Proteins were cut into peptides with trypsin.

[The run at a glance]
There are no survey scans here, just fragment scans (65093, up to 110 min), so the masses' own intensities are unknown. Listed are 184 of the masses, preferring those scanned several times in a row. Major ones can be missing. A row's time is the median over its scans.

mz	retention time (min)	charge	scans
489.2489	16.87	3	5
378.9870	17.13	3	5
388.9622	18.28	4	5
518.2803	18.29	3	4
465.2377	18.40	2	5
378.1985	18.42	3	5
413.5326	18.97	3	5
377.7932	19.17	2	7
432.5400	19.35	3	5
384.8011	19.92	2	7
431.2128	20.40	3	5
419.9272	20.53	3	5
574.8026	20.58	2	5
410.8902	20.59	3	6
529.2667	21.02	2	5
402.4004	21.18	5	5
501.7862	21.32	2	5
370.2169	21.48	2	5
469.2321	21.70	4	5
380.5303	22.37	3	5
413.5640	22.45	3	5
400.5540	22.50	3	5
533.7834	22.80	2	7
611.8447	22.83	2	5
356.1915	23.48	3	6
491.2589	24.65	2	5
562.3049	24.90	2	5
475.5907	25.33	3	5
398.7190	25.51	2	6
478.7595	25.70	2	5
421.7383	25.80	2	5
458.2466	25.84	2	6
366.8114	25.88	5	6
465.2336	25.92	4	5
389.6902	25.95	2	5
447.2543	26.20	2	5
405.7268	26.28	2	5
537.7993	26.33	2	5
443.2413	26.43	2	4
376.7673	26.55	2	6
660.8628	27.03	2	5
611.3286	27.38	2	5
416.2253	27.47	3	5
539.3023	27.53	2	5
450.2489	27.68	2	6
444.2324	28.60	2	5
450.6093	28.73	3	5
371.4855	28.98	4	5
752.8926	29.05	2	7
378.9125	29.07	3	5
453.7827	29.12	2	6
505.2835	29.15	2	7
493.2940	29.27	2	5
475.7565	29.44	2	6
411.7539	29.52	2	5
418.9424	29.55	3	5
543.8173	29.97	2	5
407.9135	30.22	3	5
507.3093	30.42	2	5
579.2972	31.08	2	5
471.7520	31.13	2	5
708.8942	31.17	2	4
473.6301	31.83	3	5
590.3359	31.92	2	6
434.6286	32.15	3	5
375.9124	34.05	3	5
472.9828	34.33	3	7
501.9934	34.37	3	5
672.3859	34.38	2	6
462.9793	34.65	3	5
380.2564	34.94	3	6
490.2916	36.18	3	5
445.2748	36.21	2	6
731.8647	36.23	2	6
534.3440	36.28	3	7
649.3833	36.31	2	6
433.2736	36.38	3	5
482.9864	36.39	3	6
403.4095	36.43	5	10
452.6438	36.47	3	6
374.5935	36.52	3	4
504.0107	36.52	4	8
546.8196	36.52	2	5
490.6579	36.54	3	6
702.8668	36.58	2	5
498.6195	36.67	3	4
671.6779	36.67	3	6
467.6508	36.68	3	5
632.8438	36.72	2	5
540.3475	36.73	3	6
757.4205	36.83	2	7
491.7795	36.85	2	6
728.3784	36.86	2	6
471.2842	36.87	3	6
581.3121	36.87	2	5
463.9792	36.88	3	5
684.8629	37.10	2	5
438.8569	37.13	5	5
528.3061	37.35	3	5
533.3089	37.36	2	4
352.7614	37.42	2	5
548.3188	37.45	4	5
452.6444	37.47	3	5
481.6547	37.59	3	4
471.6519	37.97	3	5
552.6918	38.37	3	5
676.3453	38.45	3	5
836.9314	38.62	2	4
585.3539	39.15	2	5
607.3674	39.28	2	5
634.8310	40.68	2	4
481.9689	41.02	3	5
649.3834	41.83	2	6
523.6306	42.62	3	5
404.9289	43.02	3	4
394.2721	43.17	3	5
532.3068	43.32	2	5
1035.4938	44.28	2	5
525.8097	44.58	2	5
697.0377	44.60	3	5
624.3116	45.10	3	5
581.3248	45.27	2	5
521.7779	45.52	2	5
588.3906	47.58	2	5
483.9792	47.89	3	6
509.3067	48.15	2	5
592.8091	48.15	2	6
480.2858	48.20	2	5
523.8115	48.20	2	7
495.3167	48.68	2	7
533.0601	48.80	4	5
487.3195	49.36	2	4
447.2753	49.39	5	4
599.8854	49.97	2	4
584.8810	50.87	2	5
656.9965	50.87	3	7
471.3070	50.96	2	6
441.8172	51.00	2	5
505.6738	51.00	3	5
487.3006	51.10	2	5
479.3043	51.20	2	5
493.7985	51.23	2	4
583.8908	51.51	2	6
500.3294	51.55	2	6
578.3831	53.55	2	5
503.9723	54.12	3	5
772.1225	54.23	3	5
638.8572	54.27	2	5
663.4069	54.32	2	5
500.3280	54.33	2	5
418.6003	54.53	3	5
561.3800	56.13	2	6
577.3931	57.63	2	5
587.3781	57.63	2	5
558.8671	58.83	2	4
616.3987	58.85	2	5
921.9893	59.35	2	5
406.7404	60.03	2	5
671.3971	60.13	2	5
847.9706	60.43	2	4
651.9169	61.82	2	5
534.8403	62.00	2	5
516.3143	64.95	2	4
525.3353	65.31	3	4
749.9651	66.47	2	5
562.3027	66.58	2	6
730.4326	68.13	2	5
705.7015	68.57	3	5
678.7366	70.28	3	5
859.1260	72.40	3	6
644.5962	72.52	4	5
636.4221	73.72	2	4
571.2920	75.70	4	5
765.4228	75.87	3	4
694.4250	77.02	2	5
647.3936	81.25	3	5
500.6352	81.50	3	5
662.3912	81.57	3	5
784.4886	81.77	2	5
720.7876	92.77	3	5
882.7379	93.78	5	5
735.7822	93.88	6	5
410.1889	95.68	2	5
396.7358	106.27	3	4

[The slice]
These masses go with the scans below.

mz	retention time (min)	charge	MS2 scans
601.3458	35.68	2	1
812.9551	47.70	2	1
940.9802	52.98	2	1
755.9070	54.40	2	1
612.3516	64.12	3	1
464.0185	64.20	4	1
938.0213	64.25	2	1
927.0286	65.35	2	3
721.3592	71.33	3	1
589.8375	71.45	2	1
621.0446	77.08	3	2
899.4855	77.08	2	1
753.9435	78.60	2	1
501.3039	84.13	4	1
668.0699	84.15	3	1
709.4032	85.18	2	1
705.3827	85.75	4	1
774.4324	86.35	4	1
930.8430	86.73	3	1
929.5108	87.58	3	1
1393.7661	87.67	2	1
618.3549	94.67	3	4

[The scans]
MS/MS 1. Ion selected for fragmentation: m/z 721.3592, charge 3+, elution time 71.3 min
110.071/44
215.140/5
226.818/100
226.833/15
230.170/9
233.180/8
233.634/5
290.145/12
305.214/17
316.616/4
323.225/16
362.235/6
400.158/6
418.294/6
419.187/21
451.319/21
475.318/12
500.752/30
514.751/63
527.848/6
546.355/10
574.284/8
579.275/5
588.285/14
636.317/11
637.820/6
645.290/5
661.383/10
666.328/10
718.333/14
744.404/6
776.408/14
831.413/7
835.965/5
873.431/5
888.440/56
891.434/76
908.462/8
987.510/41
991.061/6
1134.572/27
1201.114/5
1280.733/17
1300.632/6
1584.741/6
Sequence: [+304.2071]-GLADDDHFVGLAIDEDR
Match probability: 99%
Competing matches: none close
What each peak is:
H immonium	110.071
y2	290.145
cleaved tag	305.214
b1	362.235
DHF internal	400.158
y3	419.187
b2	475.318
b7(2+)	514.751
b3	546.355
b8-18(2+)	579.275
b8(2+)	588.285
y11(2+)	636.317
b9(2+)	637.820
b4	661.383
b10(2+)	666.328
y6	718.333
b5	776.408
y7	831.413
b6-18	873.431
y8	888.440
b6	891.434
y9	987.510
y10	1134.572

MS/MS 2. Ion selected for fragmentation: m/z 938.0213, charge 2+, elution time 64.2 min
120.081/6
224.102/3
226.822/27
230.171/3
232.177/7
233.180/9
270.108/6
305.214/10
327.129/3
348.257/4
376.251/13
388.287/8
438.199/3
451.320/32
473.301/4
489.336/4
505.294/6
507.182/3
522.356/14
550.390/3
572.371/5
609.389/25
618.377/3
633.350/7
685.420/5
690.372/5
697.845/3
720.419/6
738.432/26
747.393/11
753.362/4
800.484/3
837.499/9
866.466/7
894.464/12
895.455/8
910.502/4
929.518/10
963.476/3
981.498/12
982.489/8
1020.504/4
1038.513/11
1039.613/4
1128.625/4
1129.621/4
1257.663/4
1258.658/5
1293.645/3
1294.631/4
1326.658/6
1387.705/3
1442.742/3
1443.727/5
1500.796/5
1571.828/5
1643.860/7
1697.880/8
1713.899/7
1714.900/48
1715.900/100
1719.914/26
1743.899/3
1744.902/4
Sequence: [+304.2071]-ALEEAGAEVEVK[+304.2071] with a sodium ion in place of a proton (+21.982 Da); the site is not settled
Match probability: 40%
Competing matches: none close
What each peak is:
cleaved tag	305.214
a1	348.257
b1	376.251
y1	451.320
b2	489.336
y2	550.390
b3	618.377
y4	800.484
y5	929.518
y8	1128.625
y8 iso1	1129.621
y9	1257.663
y9 iso1	1258.658

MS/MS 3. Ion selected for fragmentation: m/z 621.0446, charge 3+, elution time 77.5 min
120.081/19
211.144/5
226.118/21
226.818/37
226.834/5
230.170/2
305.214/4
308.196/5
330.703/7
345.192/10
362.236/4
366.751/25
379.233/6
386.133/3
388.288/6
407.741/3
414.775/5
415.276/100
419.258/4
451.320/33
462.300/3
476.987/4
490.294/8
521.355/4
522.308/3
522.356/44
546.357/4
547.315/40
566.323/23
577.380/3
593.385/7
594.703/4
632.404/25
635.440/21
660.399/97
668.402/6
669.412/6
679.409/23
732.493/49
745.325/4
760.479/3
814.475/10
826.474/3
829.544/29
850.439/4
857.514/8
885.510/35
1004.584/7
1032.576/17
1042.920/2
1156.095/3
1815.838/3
Sequence: [+304.2071]-GQGLPGAFPPLAK[+304.2071]
Match probability: 99%
Competing matches: none close
What each peak is:
F immonium	120.081
LP internal	211.144
PGA internal	226.118
cleaved tag	305.214
PPL internal	308.196
b1	362.236
y4(2+)	366.751
PPLA internal	379.233
y5(2+)	415.276
y1	451.320
a2	462.300
b2	490.294
y2	522.356
b3	547.315
a4	632.404
y3	635.440
b4	660.399
y4	732.493
b6	814.475
y5	829.544
a7	857.514
b7	885.510
a8	1004.584
b8	1032.576

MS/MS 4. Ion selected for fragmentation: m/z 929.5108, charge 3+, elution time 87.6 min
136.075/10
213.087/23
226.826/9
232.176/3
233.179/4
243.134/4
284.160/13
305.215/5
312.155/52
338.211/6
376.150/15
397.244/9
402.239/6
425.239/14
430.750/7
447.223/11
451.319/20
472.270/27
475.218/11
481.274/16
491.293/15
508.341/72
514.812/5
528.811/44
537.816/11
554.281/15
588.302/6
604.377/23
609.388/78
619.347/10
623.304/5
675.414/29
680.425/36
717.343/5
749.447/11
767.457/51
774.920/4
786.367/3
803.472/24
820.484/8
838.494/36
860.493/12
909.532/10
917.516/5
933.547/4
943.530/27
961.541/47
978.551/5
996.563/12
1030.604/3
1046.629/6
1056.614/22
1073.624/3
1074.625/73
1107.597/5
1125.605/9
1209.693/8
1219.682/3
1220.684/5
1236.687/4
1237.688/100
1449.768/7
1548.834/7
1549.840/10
Sequence: [+304.2071]-WLAQGTIYPDVIESAASATGK[+304.2071]
Match probability: 99%
Competing matches: none close
What each peak is:
Y immonium	136.075
PD internal	213.087
IE internal	243.134
cleaved tag	305.215
PDV internal	312.155
YPD internal	376.150
PDVI internal	425.239
y1	451.319
YPDV internal	475.218
b1	491.293
y2	508.341
PDVIE internal	554.281
b2	604.377
y3	609.388
b3	675.414
y4	680.425
y5-18	749.447
y5	767.457
b4	803.472
y6-18	820.484
y6	838.494
b5	860.493
y7	909.532
a6	933.547
b6-18	943.530
b6	961.541
y8-18	978.551
y8	996.563
a7	1046.629
b7-18	1056.614
b7	1074.625
y9-18	1107.597
y9	1125.605
a8	1209.693
b8-18	1219.682
b8	1237.688
b10	1449.768
b11	1548.834
y13	1549.840

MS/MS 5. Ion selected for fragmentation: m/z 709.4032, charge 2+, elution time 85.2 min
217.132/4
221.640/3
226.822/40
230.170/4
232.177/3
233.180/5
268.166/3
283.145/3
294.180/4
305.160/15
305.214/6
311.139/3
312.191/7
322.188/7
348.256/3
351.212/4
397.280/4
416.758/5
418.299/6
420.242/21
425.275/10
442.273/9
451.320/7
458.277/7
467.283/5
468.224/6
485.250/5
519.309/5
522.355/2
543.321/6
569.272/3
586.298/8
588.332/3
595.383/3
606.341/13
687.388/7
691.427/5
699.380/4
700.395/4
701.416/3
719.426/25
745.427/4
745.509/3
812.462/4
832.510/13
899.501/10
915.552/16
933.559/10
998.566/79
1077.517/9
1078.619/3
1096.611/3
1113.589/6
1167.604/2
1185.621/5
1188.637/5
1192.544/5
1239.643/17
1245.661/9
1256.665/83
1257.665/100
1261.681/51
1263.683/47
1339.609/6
Sequence: [+304.2071]-DVSLLTYFR
Match probability: 99%
Competing matches: none close
What each peak is:
y2-17	305.160
cleaved tag	305.214
y2	322.188
b1	420.242
y3-17	468.224
y3	485.250
b2	519.309
y4-17	569.272
y4	586.298
b3-18	588.332
b3	606.341
a4	691.427
y5	699.380
p-18(2+)	700.395
b4-18	701.416
b4	719.426
y6	812.462
b5	832.510
y7	899.501
b6-18	915.552
b6	933.559
y8	998.566
b7-18	1078.619
b7	1096.611

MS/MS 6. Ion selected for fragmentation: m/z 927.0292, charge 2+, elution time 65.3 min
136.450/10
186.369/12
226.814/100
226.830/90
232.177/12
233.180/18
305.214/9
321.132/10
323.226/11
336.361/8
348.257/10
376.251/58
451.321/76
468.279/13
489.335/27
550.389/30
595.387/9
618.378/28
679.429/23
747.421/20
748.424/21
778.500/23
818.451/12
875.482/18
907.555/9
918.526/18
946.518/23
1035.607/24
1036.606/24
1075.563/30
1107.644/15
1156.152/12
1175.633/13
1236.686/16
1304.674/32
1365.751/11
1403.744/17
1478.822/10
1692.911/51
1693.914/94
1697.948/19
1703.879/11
Sequence: [+304.2071]-ALEEAGAEVEVK[+304.2071]
Match probability: 99%
Competing matches: none close
What each peak is:
cleaved tag	305.214
a1	348.257
b1	376.251
y1	451.321
b2	489.335
y2	550.389
b3	618.378
y3	679.429
b4	747.421
y4	778.500
b5	818.451
b6	875.482
p-17(2+)	918.526
b7	946.518
y7	1035.607
y7 iso1	1036.606
b8	1075.563

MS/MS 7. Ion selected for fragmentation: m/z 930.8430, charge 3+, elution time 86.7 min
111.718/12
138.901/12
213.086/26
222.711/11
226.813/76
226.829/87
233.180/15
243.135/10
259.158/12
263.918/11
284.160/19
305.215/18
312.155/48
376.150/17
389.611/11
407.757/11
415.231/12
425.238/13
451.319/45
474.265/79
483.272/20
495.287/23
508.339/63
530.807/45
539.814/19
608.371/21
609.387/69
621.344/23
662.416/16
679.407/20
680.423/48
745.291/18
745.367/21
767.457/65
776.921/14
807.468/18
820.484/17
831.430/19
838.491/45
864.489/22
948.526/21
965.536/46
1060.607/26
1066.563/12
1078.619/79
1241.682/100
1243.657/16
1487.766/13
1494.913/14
Relative to scan 4, the neutral mass is about 4.00 Da heavier. The peaks in common include scan 4's y1, y2, y3, y4, y5 and y6. Moved by the same mass: that scan's b1 to 495.287, b2 to 608.371, b3 to 679.407, b4 to 807.468, b5 to 864.489.
Sequence: [+304.2071]-W[+3.9949]LAQGTIYPDVIESAASATGK[+304.2071]
Match probability: 90%
Competing matches: none close
What each peak is:
PD internal	213.086
IE internal	243.135
cleaved tag	305.215
PDV internal	312.155
YPD internal	376.150
PDVI internal	425.238
y1	451.319
b1	495.287
y2	508.339
b2	608.371
y3	609.387
y4-18	662.416
b3	679.407
y4	680.423
y5	767.457
b4	807.468
y6-18	820.484
y6	838.491
b5	864.489
b6	965.536
b7-18	1060.607
b7	1078.619
b8	1241.682

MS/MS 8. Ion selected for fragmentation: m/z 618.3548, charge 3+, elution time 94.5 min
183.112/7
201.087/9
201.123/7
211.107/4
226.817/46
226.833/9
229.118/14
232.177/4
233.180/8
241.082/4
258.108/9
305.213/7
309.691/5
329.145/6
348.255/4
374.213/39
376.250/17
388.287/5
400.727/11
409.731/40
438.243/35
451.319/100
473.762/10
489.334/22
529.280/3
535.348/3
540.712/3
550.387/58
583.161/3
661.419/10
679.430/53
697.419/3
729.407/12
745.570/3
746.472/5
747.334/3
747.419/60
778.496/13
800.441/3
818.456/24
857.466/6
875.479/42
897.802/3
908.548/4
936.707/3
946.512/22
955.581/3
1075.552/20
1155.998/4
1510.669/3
The same neutral mass as scan 6, in a different charge state, but 29 min later. Shared peaks include scan 6's b5, b6, b7, b8, y1, y2, y3 and y4.
Sequence: [+304.2071]-ALEEAGAEVEVK[+304.2071]
Match probability: 99%
Competing matches: none close
What each peak is:
EA internal	201.087
EV-28 internal	201.123
EV-18 internal	211.107
EV internal	229.118
EAG internal	258.108
cleaved tag	305.213
EAGA internal	329.145
a1	348.255
b1	376.250
y1	451.319
b2	489.334
y2	550.387
y3-18	661.419
y3	679.430
b4-18	729.407
b4	747.419
y4	778.496
b5-18	800.441
b5	818.456
b6-18	857.466
b6	875.479
b7	946.512
b8	1075.552

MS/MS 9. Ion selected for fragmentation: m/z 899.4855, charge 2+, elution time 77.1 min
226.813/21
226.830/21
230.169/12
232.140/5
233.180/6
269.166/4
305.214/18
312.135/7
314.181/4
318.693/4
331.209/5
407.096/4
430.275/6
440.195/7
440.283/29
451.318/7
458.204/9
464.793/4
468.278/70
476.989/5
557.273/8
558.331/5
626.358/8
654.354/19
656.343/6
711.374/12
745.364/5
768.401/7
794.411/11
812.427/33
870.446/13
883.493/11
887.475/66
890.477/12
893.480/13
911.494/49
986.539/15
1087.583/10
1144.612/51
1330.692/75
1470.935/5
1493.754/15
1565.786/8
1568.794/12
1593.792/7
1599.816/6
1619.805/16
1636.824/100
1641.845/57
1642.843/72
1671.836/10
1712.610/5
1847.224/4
Sequence: [+304.2071]-YWGTVPMTQVVGR
Match probability: 99%
Competing matches: none close
What each peak is:
y2	232.140
cleaved tag	305.214
y3-17	314.181
y3	331.209
y4	430.275
a1	440.283
PMTQ internal	458.204
b1	468.278
PMTQV internal	557.273
y5	558.331
a2	626.358
b2	654.354
PMTQVV internal	656.343
b3	711.374
b4-18	794.411
b4	812.427
y8-17	870.446
a5	883.493
y8	887.475
p-18(2+)	890.477
b5-18	893.480
b5	911.494
y9	986.539
y10	1087.583
y11	1144.612
y12	1330.692

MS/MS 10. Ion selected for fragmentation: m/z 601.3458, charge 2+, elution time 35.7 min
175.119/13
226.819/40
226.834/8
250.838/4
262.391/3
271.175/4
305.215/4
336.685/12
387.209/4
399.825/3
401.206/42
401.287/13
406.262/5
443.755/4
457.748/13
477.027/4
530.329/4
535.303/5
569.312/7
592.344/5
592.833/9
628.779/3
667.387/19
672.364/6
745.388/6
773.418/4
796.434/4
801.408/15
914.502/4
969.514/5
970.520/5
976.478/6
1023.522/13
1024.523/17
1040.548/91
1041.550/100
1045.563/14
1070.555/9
Sequence: [+304.2071]-TEHEILR
Match probability: 99%
Competing matches: none close
What each peak is:
y1	175.119
y2-17	271.175
cleaved tag	305.215
b4(2+)	401.206
y3	401.287
b1	406.262
b5(2+)	457.748
y4	530.329
b2	535.303
p-18(2+)	592.344
p-17(2+)	592.833
y5	667.387
b3	672.364
y6	796.434
b4	801.408

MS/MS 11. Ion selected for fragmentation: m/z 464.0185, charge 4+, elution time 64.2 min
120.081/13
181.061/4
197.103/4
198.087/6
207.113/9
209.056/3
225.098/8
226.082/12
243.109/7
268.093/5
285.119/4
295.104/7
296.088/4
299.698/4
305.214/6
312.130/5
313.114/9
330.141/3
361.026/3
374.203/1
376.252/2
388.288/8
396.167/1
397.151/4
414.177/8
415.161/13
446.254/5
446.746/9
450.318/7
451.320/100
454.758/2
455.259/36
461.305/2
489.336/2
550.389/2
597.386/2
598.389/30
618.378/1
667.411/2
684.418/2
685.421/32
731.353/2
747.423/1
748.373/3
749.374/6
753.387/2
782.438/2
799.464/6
The same neutral mass as scan 6, at another charge. Shared peaks include that scan's b1, b2, b3, b4, y1 and y2.
Sequence: [+304.2071]-ALEEAGAEVEVK[+304.2071]
Match probability: 99%
Competing matches: none close
What each peak is:
cleaved tag	305.214
b1	376.252
y1	451.320
b2	489.336
y2	550.389
b3	618.378
b4	747.423

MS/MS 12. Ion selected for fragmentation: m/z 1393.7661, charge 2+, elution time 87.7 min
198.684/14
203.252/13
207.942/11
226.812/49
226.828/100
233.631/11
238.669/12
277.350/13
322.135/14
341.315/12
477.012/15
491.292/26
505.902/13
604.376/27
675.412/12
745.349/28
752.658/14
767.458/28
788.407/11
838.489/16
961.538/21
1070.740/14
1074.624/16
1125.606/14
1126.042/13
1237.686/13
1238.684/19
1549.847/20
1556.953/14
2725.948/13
Same neutral mass as scan 4, at another charge and at about the same time. Shared peaks include that scan's b3, b6, b7, b8, y5, y6, y9 and y13.
Sequence: [+304.2071]-WLAQGTIYPDVIESAASATGK[+304.2071]
Match probability: 99%
Competing matches: none close
What each peak is:
b1	491.292
b2	604.376
b3	675.412
y5	767.458
y6	838.489
b6	961.538
b7	1074.624
y9	1125.606
b8	1237.686
y10	1238.684
y13	1549.847

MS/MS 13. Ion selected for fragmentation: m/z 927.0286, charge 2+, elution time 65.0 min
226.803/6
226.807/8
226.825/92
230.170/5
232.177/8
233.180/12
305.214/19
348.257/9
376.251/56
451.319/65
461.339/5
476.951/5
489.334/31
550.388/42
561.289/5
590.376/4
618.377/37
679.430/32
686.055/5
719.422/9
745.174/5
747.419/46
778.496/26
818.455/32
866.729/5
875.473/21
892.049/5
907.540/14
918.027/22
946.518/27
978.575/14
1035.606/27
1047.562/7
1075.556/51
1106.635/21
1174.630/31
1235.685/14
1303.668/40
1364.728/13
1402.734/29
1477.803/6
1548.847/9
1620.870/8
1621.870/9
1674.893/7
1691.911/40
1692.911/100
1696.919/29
The same neutral mass as scan 8, in a different charge state, but 30 min earlier. Recurring here: scan 8's b5, b6, b7, b8, y1, y2, y3 and y4.
Sequence: [+304.2071]-ALEEAGAEVEVK[+304.2071]
Match probability: 99%
Competing matches: none close
What each peak is:
cleaved tag	305.214
a1	348.257
b1	376.251
y1	451.319
a2	461.339
b2	489.334
y2	550.388
a3	590.376
b3	618.377
y3	679.430
a4	719.422
b4	747.419
y4	778.496
b5	818.455
b6	875.473
y5	907.540
p-18(2+)	918.027
b7	946.518
y6	978.575
y7	1035.606
a8	1047.562
b8	1075.556
y8	1106.635
b9	1174.630
y9	1235.685
b10	1303.668
y10	1364.728
b11	1402.734
y11	1477.803

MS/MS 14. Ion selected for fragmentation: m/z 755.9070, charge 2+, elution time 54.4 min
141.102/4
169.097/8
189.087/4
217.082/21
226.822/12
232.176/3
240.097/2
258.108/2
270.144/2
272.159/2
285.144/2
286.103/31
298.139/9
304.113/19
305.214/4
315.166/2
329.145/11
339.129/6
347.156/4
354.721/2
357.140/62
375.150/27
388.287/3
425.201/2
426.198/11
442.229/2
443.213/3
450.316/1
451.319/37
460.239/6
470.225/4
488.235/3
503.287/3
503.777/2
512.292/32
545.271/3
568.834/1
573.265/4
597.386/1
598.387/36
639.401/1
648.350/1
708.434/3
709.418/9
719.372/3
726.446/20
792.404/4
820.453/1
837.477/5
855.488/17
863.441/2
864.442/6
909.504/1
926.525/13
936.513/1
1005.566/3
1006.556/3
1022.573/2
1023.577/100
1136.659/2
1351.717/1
Sequence: SESAIPAEQFK[+304.2071]
Match probability: 99%
Competing matches: none close
What each peak is:
PA-28 internal	141.102
PA internal	169.097
a2	189.087
b2	217.082
EQ-18 internal	240.097
EQ internal	258.108
SAI internal	272.159
b3-18	286.103
PAE internal	298.139
b3	304.113
cleaved tag	305.214
AEQ internal	329.145
a4	347.156
b4-18	357.140
b4	375.150
PAEQ internal	426.198
y1	451.319
a5	460.239
b5-18	470.225
b5	488.235
y6-18(2+)	503.287
y6-17(2+)	503.777
y6(2+)	512.292
y7(2+)	568.834
PAEQF internal	573.265
y2	598.387
y3-18	708.434
y3-17	709.418
y3	726.446
y4-18	837.477
y4	855.488
y5-17	909.504
y5	926.525
y6-18	1005.566
y6-17	1006.556
y6	1023.577
y7	1136.659

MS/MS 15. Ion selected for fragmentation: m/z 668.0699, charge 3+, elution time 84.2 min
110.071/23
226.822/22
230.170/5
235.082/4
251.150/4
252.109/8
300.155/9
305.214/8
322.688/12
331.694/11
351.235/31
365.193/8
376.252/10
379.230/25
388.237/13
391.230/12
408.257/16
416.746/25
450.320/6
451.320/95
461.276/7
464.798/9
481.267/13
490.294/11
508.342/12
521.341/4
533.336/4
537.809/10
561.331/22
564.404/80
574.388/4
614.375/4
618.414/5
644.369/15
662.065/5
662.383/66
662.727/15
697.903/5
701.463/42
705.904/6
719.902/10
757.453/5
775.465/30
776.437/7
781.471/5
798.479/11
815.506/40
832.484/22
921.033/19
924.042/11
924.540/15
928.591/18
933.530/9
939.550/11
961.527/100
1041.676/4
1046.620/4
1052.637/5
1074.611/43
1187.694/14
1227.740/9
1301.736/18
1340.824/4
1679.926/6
Sequence: [+304.2071]-ANATLGEIINHLK[+304.2071]
Match probability: 99%
Competing matches: none close
What each peak is:
H immonium	110.071
HL internal	251.150
NH internal	252.109
LGE internal	300.155
cleaved tag	305.214
y3(2+)	351.235
INH internal	365.193
b1	376.252
y4(2+)	408.257
y1	451.320
y5(2+)	464.798
b2	490.294
y6(2+)	521.341
a3	533.336
b3	561.331
y2	564.404
y8(2+)	614.375
b4-18	644.369
p-18(3+)	662.065
b4	662.383
y3	701.463
b11(2+)	719.902
b5-18	757.453
b5	775.465
y4-17	798.479
y4	815.506
b6	832.484
y5	928.591
a7	933.530
b7	961.527
y6	1041.676
a8	1046.620
b8	1074.611
b9	1187.694
y8	1227.740
b10	1301.736
y9	1340.824

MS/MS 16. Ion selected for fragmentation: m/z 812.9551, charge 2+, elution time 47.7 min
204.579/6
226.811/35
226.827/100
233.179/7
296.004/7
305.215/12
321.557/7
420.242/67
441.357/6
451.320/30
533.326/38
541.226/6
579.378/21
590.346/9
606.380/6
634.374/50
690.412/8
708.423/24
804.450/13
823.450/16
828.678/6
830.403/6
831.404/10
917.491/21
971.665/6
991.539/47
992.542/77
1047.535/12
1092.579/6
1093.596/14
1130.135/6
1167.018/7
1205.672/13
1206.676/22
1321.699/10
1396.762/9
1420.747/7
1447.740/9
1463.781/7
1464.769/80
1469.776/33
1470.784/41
Sequence: [+304.2071]-DLTPADEQK[+304.2071]
Match probability: 99%
Competing matches: none close
What each peak is:
cleaved tag	305.215
b1	420.242
y1	451.320
b2	533.326
PADEQ internal	541.226
y2	579.378
a3	606.380
b3	634.374
y3-18	690.412
y3	708.423
p-17(2+)	804.450
y4	823.450
b6	917.491
y6	991.539
y7	1092.579
y8	1205.672

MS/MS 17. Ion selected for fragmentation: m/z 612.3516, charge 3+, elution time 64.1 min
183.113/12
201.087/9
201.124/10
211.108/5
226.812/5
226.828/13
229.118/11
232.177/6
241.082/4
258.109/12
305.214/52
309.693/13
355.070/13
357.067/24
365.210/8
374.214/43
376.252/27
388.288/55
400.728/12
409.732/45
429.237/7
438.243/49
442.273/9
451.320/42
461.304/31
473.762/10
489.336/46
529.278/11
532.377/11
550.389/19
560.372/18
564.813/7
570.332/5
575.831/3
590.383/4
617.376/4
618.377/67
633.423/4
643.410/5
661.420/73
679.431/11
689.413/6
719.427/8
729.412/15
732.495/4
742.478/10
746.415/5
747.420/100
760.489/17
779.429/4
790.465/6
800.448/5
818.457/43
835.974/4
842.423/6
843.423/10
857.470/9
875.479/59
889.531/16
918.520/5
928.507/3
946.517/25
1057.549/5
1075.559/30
Relative to scan 8, the neutral mass is about 18.01 Da lighter. The peaks in common include scan 8's b2, b4, b5, b6, b7, b8, y1 and y2. Shifted by that mass: that scan's y3 to 661.420, y4 to 760.489.
Sequence: [+304.2071]-ALEEAGAEVE[-18.0106]VK[+304.2071]
Match probability: 90%
Competing matches: none close
What each peak is:
VE[-18.0106]-28 internal	183.113
EA internal	201.087
EV-28 internal	201.124
VE[-18.0106] internal	211.108
EV internal	229.118
EAG internal	258.109
cleaved tag	305.214
b1	376.252
y1	451.320
b2	489.336
y2-18	532.377
y2	550.389
a3	590.383
b3	618.377
y3-18	643.410
y3	661.420
a4	719.427
b4-18	729.412
y4-18	742.478
b4	747.420
y4	760.489
a5	790.465
b5-18	800.448
b5	818.457
b6-18	857.470
b6	875.479
y5	889.531
a7	918.520
b7-18	928.507
b7	946.517
b8-18	1057.549
b8	1075.559

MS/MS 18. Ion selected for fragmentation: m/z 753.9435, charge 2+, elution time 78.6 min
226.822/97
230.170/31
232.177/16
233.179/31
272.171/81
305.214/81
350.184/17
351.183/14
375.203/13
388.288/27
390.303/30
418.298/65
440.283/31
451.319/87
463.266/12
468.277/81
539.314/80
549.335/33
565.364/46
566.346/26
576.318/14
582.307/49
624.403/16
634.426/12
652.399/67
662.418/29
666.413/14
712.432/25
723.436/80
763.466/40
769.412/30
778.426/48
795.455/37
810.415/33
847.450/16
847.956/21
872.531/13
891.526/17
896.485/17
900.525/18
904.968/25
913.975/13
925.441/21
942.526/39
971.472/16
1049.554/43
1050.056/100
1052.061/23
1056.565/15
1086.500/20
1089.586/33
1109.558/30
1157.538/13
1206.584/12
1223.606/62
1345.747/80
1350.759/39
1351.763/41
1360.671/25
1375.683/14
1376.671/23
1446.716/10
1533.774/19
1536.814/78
Sequence: [+304.2071]-LFTEFNK[+304.2071]
Match probability: 99%
Competing matches: none close
What each peak is:
cleaved tag	305.214
a1	390.303
b1	418.298
y1	451.319
b2	565.364
b3	666.413
y3	712.432
b4	795.455
b5	942.526
b6	1056.565
y6	1089.586
Probable co-eluting peptide: [+304.2071]-YAIAPAFTWRPDDK[+304.2071]/3 at m/z 753.75, with b2 539.314, y2 566.346, b3 652.399, b4 723.436, y4 778.426, b6 891.526, y10 1536.814

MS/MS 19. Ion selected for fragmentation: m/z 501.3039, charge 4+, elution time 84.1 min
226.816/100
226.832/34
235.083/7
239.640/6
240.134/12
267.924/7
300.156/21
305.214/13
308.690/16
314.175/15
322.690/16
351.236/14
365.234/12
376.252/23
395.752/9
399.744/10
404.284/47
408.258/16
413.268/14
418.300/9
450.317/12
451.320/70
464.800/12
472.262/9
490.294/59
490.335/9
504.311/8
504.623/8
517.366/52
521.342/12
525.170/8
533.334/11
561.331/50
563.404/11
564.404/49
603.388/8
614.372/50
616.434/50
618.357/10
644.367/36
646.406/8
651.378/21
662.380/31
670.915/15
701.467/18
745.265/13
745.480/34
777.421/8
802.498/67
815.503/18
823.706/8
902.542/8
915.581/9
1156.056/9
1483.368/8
Same neutral mass as scan 15, at another charge and at about the same time. The peaks in common include scan 15's y2, y3, y3(2+), y4, y4(2+), y5(2+), y6(2+) and y8(2+).
Sequence: [+304.2071]-ANATLGEIINHLK[+304.2071]
Match probability: 99%
Competing matches: none close
What each peak is:
LGE internal	300.156
cleaved tag	305.214
y3(2+)	351.236
b1	376.252
y4-17(2+)	399.744
y4(2+)	408.258
y1	451.320
y5(2+)	464.800
b2	490.294
y6(2+)	521.342
a3	533.334
b3	561.331
y2	564.404
y8(2+)	614.372
b4-18	644.367
b4	662.380
y9(2+)	670.915
y3	701.467
y4	815.503

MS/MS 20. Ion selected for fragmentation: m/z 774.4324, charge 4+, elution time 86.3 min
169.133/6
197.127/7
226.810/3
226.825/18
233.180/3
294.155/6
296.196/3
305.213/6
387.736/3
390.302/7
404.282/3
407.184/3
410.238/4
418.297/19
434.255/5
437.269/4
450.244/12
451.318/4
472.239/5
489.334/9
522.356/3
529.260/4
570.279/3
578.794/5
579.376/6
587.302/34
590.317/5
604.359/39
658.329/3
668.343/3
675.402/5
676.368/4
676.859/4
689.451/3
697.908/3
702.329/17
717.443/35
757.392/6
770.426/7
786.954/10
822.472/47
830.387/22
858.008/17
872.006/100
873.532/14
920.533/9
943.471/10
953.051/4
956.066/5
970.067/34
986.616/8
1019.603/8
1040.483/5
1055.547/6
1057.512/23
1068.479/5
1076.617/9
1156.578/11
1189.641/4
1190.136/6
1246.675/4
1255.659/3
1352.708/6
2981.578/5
Sequence: [+304.2071]-EGLLGVIPFRGEAVPVVNLQDHGFAR
Match probability: 99%
Competing matches: none close
What each peak is:
VP-28 internal	169.133
VP internal	197.127
y5(2+)	294.155
VPV internal	296.196
cleaved tag	305.213
y7-17(2+)	407.184
PVVN internal	410.238
b1	434.255
y4	450.244
y8(2+)	472.239
y9(2+)	529.260
y5-17	570.279
y10(2+)	578.794
y5	587.302
b3	604.359
PFRGEA internal	658.329
y12-17(2+)	668.343
y12(2+)	676.859
a4	689.451
y6	702.329
b4	717.443
b12(2+)	786.954
b13(2+)	822.472
y7	830.387
b14(2+)	872.006
b6	873.532
b15(2+)	920.533
y8	943.471
b16(2+)	970.067
b7	986.616
b17(2+)	1019.603
y9-17	1040.483
y9	1057.512
b18(2+)	1076.617
y10	1156.578
y22(2+)	1189.641
y22(2+) iso1	1190.136
y11	1255.659
y12	1352.708

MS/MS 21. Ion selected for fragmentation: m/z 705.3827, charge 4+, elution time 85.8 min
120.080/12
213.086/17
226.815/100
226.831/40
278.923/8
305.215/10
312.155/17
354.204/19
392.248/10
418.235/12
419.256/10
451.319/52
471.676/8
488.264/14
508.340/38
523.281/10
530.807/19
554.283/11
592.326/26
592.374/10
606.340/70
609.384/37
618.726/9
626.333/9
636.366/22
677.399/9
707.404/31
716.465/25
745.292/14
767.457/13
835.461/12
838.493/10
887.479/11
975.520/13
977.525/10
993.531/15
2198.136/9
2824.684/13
Against scan 12, this peptide measures about 31.98 Da heavier. Recurring here: scan 12's y5 and y6. Moved by the same mass: scan 12's b1 to 523.281, b2 to 636.366, b3 to 707.404, b6 to 993.531.
Sequence: [+304.2071]-W[+31.9898]LAQGTIYPDVIESAASATGK[+304.2071]
Match probability: 90%
Competing matches: none close
What each peak is:
cleaved tag	305.215
PDV internal	312.155
y1	451.319
y2	508.340
b1	523.281
PDVIE internal	554.283
y3	609.384
b2	636.366
b3	707.404
y5	767.457
b4	835.461
y6	838.493
b6-18	975.520
b6	993.531

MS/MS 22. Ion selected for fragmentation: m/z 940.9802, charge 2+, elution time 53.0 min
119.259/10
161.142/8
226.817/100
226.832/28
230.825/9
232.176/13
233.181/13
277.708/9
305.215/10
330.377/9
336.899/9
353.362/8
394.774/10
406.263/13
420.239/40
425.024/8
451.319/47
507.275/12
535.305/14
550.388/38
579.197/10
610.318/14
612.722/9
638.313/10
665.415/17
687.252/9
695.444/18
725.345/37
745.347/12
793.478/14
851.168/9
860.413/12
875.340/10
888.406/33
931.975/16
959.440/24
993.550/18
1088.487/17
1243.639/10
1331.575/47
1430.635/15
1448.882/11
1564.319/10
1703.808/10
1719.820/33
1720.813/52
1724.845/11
Sequence: [+304.2071]-DSMSYAEQDVK[+304.2071]
Match probability: 99%
Competing matches: none close
What each peak is:
cleaved tag	305.215
b1	420.239
y1	451.319
b2	507.275
y2	550.388
a3	610.318
b3	638.313
y3	665.415
b4	725.345
y4	793.478
a5	860.413
b5	888.406
p-18(2+)	931.975
b6	959.440
y6	993.550
b7	1088.487
y8	1243.639
b9	1331.575
b10	1430.635

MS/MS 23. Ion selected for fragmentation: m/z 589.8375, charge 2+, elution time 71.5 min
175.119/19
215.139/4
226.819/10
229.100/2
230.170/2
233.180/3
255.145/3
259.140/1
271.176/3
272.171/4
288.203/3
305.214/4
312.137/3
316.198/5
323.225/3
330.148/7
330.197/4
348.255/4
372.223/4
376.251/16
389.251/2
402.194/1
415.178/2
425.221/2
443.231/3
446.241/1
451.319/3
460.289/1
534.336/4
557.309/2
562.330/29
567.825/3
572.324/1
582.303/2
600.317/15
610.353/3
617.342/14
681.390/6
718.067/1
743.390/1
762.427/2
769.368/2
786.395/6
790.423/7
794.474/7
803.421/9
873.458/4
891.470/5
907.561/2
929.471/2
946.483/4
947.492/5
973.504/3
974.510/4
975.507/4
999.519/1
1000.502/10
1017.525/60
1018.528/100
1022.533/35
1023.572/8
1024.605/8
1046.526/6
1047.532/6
Sequence: [+304.2071]-AWPMTLR
Match probability: 98%
Competing matches: none close
What each peak is:
y1	175.119
y2-17	271.176
y2	288.203
cleaved tag	305.214
PMT-18 internal	312.137
PMT internal	330.148
a1	348.255
y3-17	372.223
b1	376.251
y3	389.251
WPM internal	415.178
PMTL internal	443.231
a2	534.336
b2	562.330
y5-17	600.317
y5	617.342
a4	762.427
y6-17	786.395
b4	790.423
y6	803.421
b5-18	873.458
b5	891.470

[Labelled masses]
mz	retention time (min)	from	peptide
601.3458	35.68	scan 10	[+304.2071]-TEHEILR
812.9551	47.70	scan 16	[+304.2071]-DLTPADEQK[+304.2071]
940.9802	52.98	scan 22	[+304.2071]-DSMSYAEQDVK[+304.2071]
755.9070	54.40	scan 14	SESAIPAEQFK[+304.2071]
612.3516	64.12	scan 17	[+304.2071]-ALEEAGAEVE[-18.0106]VK[+304.2071]
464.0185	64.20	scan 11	[+304.2071]-ALEEAGAEVEVK[+304.2071]
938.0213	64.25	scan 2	[+304.2071]-ALEEAGAEVEVK[+304.2071] with a sodium ion in place of a proton (+21.982 Da); the site is not settled (only a guess)
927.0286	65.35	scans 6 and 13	[+304.2071]-ALEEAGAEVEVK[+304.2071]
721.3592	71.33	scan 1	[+304.2071]-GLADDDHFVGLAIDEDR
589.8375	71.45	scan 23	[+304.2071]-AWPMTLR
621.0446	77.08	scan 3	[+304.2071]-GQGLPGAFPPLAK[+304.2071]
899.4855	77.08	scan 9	[+304.2071]-YWGTVPMTQVVGR
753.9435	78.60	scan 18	[+304.2071]-LFTEFNK[+304.2071]
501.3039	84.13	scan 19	[+304.2071]-ANATLGEIINHLK[+304.2071]
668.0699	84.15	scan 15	[+304.2071]-ANATLGEIINHLK[+304.2071]
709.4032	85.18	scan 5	[+304.2071]-DVSLLTYFR
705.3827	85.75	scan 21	[+304.2071]-W[+31.9898]LAQGTIYPDVIESAASATGK[+304.2071]
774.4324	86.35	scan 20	[+304.2071]-EGLLGVIPFRGEAVPVVNLQDHGFAR
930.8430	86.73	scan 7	[+304.2071]-W[+3.9949]LAQGTIYPDVIESAASATGK[+304.2071]
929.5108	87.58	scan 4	[+304.2071]-WLAQGTIYPDVIESAASATGK[+304.2071]
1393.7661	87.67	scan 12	[+304.2071]-WLAQGTIYPDVIESAASATGK[+304.2071]
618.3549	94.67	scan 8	[+304.2071]-ALEEAGAEVEVK[+304.2071]